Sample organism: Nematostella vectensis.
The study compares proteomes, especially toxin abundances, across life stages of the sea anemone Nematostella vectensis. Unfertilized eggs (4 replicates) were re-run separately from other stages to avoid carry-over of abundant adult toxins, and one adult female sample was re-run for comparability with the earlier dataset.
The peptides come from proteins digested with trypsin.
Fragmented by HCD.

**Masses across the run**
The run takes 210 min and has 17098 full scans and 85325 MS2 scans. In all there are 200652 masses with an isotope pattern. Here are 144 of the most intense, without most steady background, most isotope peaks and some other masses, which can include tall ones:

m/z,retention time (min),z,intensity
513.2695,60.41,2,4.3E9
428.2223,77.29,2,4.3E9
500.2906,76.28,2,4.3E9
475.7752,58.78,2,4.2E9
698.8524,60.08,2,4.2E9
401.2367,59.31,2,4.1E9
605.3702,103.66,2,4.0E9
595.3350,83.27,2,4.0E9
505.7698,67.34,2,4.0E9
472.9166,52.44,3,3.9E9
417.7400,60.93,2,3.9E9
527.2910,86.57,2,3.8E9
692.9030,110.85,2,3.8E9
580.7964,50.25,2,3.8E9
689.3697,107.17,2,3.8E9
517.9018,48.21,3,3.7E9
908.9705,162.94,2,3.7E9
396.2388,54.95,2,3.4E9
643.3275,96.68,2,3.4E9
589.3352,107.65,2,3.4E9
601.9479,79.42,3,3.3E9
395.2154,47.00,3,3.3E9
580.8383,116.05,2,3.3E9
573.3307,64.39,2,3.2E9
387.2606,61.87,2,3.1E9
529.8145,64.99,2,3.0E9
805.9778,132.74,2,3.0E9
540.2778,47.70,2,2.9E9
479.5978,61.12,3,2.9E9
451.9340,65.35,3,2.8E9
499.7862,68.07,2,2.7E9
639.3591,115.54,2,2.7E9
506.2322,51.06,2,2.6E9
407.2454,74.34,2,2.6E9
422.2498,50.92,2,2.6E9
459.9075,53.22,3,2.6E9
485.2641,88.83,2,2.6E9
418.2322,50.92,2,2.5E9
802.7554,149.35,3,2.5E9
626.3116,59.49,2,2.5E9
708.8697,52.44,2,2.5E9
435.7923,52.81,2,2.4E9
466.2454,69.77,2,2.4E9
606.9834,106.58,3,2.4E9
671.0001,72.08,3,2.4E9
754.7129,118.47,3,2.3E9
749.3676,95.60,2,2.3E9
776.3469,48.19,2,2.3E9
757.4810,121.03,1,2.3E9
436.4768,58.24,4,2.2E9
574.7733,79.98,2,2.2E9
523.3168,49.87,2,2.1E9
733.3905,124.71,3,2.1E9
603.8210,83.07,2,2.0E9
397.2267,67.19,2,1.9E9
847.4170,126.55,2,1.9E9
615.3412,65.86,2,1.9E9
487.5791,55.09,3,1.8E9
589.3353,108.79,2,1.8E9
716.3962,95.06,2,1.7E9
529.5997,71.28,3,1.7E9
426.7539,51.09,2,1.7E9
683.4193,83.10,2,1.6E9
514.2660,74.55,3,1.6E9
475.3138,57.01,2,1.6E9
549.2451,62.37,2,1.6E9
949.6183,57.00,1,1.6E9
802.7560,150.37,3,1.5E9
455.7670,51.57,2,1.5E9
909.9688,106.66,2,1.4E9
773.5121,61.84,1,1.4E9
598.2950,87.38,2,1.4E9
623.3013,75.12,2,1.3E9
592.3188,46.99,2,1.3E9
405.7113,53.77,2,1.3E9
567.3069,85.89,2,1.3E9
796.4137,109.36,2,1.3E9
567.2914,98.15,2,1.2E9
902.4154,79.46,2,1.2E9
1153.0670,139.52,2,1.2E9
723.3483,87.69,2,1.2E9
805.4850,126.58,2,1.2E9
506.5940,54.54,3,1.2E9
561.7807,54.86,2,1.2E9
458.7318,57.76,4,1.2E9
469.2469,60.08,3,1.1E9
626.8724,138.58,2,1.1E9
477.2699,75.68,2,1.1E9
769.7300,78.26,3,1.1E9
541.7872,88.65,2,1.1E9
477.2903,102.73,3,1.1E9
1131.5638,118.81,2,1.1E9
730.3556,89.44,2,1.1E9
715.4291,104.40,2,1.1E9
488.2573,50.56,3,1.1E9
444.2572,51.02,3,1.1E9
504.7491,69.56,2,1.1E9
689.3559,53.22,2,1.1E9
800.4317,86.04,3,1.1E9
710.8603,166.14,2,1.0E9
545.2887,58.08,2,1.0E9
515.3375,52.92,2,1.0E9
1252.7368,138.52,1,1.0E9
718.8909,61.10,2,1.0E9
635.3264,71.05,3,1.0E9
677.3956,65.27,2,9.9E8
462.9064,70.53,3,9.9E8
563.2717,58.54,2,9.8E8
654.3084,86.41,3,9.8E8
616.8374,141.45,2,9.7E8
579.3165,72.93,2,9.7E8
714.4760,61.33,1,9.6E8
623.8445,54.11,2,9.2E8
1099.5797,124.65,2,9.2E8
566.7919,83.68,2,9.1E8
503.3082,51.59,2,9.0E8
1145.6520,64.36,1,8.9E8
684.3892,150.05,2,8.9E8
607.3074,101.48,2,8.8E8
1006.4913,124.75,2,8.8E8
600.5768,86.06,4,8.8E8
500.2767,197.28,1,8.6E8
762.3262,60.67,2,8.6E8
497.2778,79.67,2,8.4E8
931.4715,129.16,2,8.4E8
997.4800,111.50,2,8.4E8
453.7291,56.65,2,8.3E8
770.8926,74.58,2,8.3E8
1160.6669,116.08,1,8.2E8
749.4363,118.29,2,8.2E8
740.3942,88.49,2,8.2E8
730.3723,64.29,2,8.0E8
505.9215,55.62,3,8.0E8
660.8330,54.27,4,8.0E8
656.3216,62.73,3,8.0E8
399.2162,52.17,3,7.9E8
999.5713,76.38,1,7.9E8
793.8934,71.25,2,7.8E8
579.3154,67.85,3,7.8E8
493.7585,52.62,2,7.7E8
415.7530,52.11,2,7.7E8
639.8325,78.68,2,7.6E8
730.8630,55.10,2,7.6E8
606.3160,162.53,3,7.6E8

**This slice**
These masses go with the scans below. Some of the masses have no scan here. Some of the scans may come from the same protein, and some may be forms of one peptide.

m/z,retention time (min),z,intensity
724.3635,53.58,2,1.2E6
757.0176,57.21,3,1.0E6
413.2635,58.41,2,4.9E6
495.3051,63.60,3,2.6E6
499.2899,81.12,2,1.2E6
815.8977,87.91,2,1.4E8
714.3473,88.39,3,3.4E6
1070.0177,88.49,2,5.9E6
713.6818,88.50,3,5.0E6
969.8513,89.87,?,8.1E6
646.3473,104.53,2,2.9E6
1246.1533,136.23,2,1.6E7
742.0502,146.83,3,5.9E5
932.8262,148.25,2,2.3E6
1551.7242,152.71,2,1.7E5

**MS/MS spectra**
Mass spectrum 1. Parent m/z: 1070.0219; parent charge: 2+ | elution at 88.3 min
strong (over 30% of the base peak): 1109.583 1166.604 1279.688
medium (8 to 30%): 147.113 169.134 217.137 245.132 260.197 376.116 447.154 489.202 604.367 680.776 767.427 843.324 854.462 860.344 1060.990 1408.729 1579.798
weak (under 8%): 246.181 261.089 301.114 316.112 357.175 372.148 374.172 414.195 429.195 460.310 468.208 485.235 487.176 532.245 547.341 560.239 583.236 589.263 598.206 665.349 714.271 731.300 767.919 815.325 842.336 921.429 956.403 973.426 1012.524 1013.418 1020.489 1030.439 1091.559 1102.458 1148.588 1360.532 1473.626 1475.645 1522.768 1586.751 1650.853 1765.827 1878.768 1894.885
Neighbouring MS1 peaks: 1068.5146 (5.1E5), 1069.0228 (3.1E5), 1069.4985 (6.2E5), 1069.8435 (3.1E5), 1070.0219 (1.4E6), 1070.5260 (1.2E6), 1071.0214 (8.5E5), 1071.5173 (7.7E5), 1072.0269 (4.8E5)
First choice: IMEDAGNELGPGTSYGSTLVK (prob. 0.99)
Protein: Endophilin-B1 (NEMVEDRAFT_v1g169360, A7SDK8)
Interpreted peaks: 147.113 is y1+, 246.181 is y2+, 460.310 is y4+, 547.341 is y5+, 604.367 is y6+, 767.427 is y7+, 854.462 is y8+, 1012.524 is y10+, 1109.583 is y11+, 1166.604 is y12+, 1279.688 is y13+, 1408.729 is y14+, 1522.768 is y15+, 1579.798 is y16+, 1650.853 is y17+, 1765.827 is y18+, 1894.885 is y19+, 245.132 is b2+, 374.172 is b3+, 489.202 is b4+, 560.239 is b5+, 731.300 is b7+, 860.344 is b8+, 973.426 is b9+, 1030.439 is b10+, 1091.559 is y11-H2O+, 1148.588 is y12-H2O+, 714.271 is b7-NH3+, 842.336 is b8-H2O+, 843.324 is b8-NH3+, 956.403 is b9-NH3+, 1013.418 is b10-NH3+, 217.137 is a2+, 532.245 is a5+, 261.089 is int(ME), 301.114 is int(GNE), 316.112 is int(EDA), 357.175 is int(NEL), 372.148 is int(AGNE), 376.116 is int(MED), 414.195 is int(GNEL), 447.154 is int(MEDA)

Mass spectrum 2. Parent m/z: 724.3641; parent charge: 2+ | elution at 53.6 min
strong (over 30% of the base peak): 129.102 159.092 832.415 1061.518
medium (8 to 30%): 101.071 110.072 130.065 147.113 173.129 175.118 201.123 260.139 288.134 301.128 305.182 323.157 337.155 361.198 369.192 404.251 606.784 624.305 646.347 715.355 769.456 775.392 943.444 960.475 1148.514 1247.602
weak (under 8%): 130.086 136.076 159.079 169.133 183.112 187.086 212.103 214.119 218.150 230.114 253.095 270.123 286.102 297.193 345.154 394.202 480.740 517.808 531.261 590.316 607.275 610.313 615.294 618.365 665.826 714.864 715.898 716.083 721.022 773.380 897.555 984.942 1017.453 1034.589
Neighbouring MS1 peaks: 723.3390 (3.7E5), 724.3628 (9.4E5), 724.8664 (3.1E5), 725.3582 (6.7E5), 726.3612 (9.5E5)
First choice: VTWTQGEGGQVSAK (prob. 0.99)
Protein: Chromo domain-containing protein (NEMVEDRAFT_v1g158808, A7RHT1)
Interpreted peaks: 147.113 is y1+, 218.150 is y2+, 305.182 is y3+, 404.251 is y4+, 646.347 is y7+, 775.392 is y8+, 832.415 is y9+, 960.475 is y10+, 480.740 is y10++, 1061.518 is y11+, 531.261 is y11++, 1247.602 is y12+, 624.305 is y12++, 201.123 is b2+, 129.102 is y1-H2O+, 130.086 is y1-NH3+, 943.444 is y10-NH3+, 615.294 is y12-H2O++, 665.826 is y13-H2O++, 183.112 is b2-H2O+, 369.192 is b3-H2O+, 173.129 is a2+, 715.355 is precursor-H2O++, 212.103 is int(TQ-H2O), 230.114 is int(TQ), 260.139 is int(TW-CO), 270.123 is int(TW-H2O), 288.134 is int(TW), 101.071 is Q immonium, 159.092 is W immonium

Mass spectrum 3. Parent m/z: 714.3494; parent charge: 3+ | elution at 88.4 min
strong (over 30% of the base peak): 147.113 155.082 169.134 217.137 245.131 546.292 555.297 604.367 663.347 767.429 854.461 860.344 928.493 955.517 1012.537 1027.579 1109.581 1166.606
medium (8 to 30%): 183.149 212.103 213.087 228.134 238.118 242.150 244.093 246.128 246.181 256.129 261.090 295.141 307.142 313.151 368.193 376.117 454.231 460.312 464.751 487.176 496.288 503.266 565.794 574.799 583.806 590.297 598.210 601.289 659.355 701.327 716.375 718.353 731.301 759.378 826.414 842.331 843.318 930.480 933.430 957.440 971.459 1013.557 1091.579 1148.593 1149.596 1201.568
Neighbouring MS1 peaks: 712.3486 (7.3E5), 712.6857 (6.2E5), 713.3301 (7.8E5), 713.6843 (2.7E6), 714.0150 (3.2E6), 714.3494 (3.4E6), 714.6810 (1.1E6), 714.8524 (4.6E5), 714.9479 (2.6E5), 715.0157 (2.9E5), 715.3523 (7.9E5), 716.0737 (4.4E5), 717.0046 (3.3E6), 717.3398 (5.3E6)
First choice: IMEDAGNELGPGTSYGSTLVK selected as M+2 (prob. 0.99)
Protein: Endophilin-B1 (NEMVEDRAFT_v1g169360, A7SDK8)
Interpreted peaks: 147.113 is y1+, 246.181 is y2+, 460.312 is y4+, 604.367 is y6+, 767.429 is y7+, 854.461 is y8+, 955.517 is y9+, 1012.537 is y10+, 1109.581 is y11+, 555.297 is y11++, 1166.606 is y12+, 583.806 is y12++, 245.131 is b2+, 731.301 is b7+, 860.344 is b8+, 1091.579 is y11-H2O+, 546.292 is y11-H2O++, 1148.593 is y12-H2O+, 574.799 is y12-H2O++, 842.331 is b8-H2O+, 843.318 is b8-NH3+, 217.137 is a2+, 155.082 is int(GP), 212.103 is int(GPG), 238.118 is int(PGT-H2O), 244.093 is int(NE), 256.129 is int(PGT), 261.090 is int(ME), 313.151 is int(GPGT), 376.117 is int(MED), 1149.596 is y12-H2O+ M+1

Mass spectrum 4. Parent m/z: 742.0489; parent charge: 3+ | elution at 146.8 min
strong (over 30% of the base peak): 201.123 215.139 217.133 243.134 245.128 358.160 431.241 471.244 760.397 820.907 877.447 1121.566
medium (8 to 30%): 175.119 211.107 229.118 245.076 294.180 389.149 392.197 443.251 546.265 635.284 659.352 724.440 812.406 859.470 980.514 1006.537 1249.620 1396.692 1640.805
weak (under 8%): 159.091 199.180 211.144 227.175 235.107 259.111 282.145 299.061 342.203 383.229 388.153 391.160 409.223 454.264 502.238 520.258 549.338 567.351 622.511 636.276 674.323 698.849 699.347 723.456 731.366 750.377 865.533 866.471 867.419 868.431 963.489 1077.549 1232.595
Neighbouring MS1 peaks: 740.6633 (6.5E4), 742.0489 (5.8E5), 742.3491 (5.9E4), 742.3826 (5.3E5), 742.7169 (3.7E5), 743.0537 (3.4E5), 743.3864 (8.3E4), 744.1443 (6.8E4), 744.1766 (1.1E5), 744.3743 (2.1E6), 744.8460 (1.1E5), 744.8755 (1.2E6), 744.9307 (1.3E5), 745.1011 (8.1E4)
First choice: IEDILPFFQDFVTIDHFK (prob. 0.99)
Protein: Vacuolar protein sorting-associated protein 18 homolog (NEMVEDRAFT_v1g85536, A7RKZ9)
Interpreted peaks: 294.180 is y2+, 431.241 is y3+, 546.265 is y4+, 659.352 is y5+, 760.397 is y6+, 859.470 is y7+, 1006.537 is y8+, 1121.566 is y9+, 1249.620 is y10+, 1396.692 is y11+, 698.849 is y11++, 1640.805 is y13+, 820.907 is y13++, 877.447 is y14++, 243.134 is b2+, 358.160 is b3+, 471.244 is b4+, 1232.595 is y10-NH3+, 812.406 is y13-NH3++, 868.431 is y14-H2O++, 215.139 is a2+, 443.251 is a4+, 199.180 is int(IL-CO), 201.123 is int(VT), 211.144 is int(LP), 217.133 is int(PF-CO), 227.175 is int(IL), 229.118 is int(DI), 245.076 is int(ED), 245.128 is int(PF), 342.203 is int(DIL), 391.160 is int(FQD), 392.197 is int(PFF), 520.258 is int(PFFQ), 635.284 is int(PFFQD), 699.347 is y11++ M+1

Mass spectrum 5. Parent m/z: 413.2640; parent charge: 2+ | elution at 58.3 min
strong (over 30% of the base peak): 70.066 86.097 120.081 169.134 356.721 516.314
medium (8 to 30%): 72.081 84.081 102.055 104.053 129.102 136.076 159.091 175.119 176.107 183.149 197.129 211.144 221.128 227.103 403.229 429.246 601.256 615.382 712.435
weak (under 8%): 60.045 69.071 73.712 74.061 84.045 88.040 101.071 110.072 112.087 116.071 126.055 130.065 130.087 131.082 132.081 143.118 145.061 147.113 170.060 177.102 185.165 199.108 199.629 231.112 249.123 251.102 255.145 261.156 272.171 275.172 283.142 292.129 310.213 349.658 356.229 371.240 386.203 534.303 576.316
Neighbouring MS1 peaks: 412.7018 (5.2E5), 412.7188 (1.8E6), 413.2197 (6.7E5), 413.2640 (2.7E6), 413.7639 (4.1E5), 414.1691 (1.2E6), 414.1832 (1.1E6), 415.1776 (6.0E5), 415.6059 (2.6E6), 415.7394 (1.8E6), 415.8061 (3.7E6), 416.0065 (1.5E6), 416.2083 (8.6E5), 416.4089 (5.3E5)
First choice: IPVIVER (prob. 0.98)
Protein: Microtubule-associated proteins 1A/1B light chain 3C (NEMVEDRAFT_v1g241851, A7RZW6)
Interpreted peaks: 175.119 is y1+, 403.229 is y3+, 516.314 is y4+, 615.382 is y5+, 712.435 is y6+, 356.721 is y6++, 211.144 is b2+, 310.213 is b3+, 386.203 is y3-NH3+, 183.149 is a2+, 169.134 is int(PV-CO), 197.129 is int(PV), 70.066 is P immonium, 72.081 is V immonium, 84.045 is E-H2O immonium, 86.097 is L/I immonium, 102.055 is E immonium, 112.087 is R-NH3 immonium

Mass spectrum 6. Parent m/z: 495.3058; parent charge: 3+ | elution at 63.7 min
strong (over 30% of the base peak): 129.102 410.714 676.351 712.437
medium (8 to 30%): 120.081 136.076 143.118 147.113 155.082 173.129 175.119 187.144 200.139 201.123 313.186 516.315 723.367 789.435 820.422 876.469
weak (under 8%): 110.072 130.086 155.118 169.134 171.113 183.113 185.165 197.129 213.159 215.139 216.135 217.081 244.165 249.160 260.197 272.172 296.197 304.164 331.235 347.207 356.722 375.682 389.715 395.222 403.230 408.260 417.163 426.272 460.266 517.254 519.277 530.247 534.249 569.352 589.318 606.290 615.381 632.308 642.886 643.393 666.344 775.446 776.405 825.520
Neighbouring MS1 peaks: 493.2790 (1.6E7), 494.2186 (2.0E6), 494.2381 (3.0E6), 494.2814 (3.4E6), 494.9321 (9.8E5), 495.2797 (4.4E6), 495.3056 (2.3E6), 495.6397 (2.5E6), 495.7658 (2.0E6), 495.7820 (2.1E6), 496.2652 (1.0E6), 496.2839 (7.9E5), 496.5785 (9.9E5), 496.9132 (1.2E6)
Compared with scan 5, the neutral mass is about 658.38 Da heavier. The peaks in common include that scan's y1+, y3+, y4+, y5+, y6+ and y6++.
First choice: AKFPSKIPVIVER (prob. 0.99)
Protein: Microtubule-associated proteins 1A/1B light chain 3C (NEMVEDRAFT_v1g241851, A7RZW6)
Interpreted peaks: 175.119 is y1+, 304.164 is y2+, 403.230 is y3+, 516.315 is y4+, 615.381 is y5+, 712.437 is y6+, 356.722 is y6++, 825.520 is y7+, 569.352 is y10++, 642.886 is y11++, 200.139 is b2+, 347.207 is b3+, 183.113 is b2-NH3+, 120.081 is F immonium, 643.393 is y11++ M+1

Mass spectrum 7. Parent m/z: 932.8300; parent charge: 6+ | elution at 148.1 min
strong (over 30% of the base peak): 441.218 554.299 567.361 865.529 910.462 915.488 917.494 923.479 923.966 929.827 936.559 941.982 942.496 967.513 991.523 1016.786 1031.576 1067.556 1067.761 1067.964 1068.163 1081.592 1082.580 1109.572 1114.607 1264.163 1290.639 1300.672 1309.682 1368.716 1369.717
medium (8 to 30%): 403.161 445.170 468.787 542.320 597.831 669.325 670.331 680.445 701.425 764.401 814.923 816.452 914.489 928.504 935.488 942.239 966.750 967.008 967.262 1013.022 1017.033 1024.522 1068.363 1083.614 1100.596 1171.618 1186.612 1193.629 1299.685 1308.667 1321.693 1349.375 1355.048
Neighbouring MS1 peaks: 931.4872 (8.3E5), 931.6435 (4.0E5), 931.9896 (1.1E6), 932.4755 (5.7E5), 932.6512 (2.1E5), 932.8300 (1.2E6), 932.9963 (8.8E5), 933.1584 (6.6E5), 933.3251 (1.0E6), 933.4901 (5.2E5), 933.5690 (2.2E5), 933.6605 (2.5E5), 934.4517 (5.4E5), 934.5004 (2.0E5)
First choice: unidentified

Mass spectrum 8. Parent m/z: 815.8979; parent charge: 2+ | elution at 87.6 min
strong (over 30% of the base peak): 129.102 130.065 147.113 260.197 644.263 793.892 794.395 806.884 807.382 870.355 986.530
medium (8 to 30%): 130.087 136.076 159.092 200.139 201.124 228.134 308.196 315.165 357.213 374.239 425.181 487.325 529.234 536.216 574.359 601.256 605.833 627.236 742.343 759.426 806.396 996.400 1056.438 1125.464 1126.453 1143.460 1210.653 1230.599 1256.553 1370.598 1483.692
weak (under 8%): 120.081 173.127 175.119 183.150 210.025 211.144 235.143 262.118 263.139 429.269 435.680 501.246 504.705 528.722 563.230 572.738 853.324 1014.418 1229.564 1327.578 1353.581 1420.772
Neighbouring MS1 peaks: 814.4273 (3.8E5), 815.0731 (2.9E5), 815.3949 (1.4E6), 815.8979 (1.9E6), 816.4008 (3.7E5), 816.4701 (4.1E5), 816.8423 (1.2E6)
First choice: unassigned

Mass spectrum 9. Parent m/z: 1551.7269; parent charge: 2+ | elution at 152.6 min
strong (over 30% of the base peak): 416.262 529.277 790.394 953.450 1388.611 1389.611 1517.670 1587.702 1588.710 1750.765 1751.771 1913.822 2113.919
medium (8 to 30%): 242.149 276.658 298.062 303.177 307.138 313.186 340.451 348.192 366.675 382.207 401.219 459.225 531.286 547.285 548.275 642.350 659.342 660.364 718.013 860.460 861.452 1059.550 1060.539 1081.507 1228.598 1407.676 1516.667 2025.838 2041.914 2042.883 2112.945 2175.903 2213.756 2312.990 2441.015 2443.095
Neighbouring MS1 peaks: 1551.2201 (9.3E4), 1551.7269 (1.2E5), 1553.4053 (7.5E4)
First choice: ALQSFIEAQAQYYAQC[+57.0215]FQYMQDLQR selected as M+2 (prob. 0.70) or ALQSFIEAQAQ[+0.9840]YYAQC[+57.0215]FQYMQDLQR selected as M+1 (prob. 0.30)
The extra dalton could be deamidation or an isotope peak.
Protein: Endophilin-B1 (NEMVEDRAFT_v1g169360, A7SDK8)
Interpreted peaks for the first candidate: 303.177 is y2+, 416.262 is y3+, 531.286 is y4+, 659.342 is y5+, 790.394 is y6+, 953.450 is y7+, 1081.507 is y8+, 1228.598 is y9+, 1388.611 is y10+, 1516.667 is y11+, 1587.702 is y12+, 1750.765 is y13+, 1913.822 is y14+, 2041.914 is y15+, 2112.945 is y16+, 313.186 is b3+, 547.285 is b5+, 660.364 is b6+, 860.460 is b8+, 1059.550 is b10+, 382.207 is b4-H2O+, 529.277 is b5-H2O+, 642.350 is b6-H2O+, 242.149 is int(LQ), 348.192 is int(SFI), 1389.611 is y10+ M+1, 1517.670 is y11+ M+1, 1588.710 is y12+ M+1, 1751.771 is y13+ M+1

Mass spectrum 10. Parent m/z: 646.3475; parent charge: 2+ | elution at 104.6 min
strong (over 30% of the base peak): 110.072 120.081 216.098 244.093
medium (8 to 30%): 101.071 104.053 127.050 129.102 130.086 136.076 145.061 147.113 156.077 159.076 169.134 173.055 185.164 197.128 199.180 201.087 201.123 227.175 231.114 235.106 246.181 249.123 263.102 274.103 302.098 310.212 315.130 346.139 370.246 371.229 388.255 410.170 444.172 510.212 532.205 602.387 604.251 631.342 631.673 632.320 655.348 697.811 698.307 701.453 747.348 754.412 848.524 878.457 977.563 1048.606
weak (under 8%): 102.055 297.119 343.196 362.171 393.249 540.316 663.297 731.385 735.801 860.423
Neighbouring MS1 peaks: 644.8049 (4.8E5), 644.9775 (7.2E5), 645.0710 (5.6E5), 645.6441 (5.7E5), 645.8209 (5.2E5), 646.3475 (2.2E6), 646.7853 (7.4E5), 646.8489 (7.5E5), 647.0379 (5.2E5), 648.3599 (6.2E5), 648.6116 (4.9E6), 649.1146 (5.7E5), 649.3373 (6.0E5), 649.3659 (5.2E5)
First choice: no peptide assigned

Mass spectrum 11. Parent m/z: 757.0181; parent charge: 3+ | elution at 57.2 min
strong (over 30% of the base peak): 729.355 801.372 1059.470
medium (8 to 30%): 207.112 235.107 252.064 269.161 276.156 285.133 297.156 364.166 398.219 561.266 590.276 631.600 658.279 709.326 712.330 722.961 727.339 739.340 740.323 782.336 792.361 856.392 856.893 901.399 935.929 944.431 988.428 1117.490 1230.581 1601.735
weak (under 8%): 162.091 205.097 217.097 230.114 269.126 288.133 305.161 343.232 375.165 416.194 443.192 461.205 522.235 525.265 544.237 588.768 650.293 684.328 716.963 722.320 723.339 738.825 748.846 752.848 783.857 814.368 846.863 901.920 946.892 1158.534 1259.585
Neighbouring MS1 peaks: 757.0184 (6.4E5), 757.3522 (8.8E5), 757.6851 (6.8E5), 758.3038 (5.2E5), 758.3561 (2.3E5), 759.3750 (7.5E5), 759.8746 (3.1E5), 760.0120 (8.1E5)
First choice: unknown

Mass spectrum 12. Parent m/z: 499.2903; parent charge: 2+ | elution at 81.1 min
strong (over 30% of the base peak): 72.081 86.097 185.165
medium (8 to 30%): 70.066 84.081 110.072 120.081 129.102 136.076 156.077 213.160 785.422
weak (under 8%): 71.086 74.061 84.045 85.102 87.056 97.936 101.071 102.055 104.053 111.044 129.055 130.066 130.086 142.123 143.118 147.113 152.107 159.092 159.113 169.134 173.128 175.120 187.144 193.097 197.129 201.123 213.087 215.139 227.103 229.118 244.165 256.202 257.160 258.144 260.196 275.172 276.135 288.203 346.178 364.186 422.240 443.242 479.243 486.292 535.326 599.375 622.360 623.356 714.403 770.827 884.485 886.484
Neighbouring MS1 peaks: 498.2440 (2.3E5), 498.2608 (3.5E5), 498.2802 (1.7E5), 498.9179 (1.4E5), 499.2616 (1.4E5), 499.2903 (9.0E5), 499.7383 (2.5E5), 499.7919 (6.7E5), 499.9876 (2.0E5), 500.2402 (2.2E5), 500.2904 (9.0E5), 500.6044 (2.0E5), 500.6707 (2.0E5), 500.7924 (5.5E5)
First choice: IVYSLFQK (prob. 0.99)
Protein: Calponin-homology (CH) domain-containing protein (NEMVEDRAFT_v1g207272, A7S5V6)
Interpreted peaks: 147.113 is y1+, 275.172 is y2+, 422.240 is y3+, 535.326 is y4+, 622.360 is y5+, 785.422 is y6+, 884.485 is y7+, 213.160 is b2+, 129.102 is y1-H2O+, 130.086 is y1-NH3+, 257.160 is y2-H2O+, 258.144 is y2-NH3+, 185.165 is a2+, 173.128 is int(SL-CO), 201.123 is int(SL), 276.135 is int(FQ), 346.178 is int(YSL-H2O), 364.186 is int(YSL), 72.081 is V immonium, 84.045 is Q-NH3 immonium, 84.081 is K-NH3 immonium, 86.097 is L/I immonium, 101.071 is Q immonium, 120.081 is F immonium, 136.076 is Y immonium

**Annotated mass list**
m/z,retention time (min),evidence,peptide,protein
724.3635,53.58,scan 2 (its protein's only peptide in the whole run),VTWTQGEGGQVSAK,Chromo domain-containing protein (A7RHT1) (rests on one peptide)
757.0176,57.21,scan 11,not assigned,-
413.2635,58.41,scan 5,IPVIVER,Microtubule-associated proteins 1A/1B light chain 3C (A7RZW6)
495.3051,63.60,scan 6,AKFPSKIPVIVER,Microtubule-associated proteins 1A/1B light chain 3C (A7RZW6)
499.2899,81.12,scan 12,IVYSLFQK,Calponin-homology (CH) domain-containing protein (A7S5V6)
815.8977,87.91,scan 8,not assigned,-
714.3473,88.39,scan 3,IMEDAGNELGPGTSYGSTLVK selected as M+2,Endophilin-B1 (A7SDK8)
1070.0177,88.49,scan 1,IMEDAGNELGPGTSYGSTLVK,Endophilin-B1 (A7SDK8)
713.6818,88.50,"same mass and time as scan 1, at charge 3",IMEDAGNELGPGTSYGSTLVK,Endophilin-B1 (A7SDK8)
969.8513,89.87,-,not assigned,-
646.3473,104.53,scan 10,not assigned,-
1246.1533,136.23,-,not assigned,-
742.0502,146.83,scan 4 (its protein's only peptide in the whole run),IEDILPFFQDFVTIDHFK,Vacuolar protein sorting-associated protein 18 homolog (A7RKZ9) (rests on one peptide)
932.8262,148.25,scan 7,not assigned,-
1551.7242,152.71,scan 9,ALQSFIEAQAQYYAQC[+57.0215]FQYMQDLQR selected as M+2 (uncertain),Endophilin-B1 (A7SDK8)

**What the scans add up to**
- Scans 1, 3 and 9: 2 peptides of Endophilin-B1 (NEMVEDRAFT_v1g169360, A7SDK8). These scans cover residues 100-120 and 226-250 of its 347 residues.
- Scans 5 and 6: 2 peptides of Microtubule-associated proteins 1A/1B light chain 3C (NEMVEDRAFT_v1g241851, A7RZW6). These scans cover residues 32-44 of its 140 residues.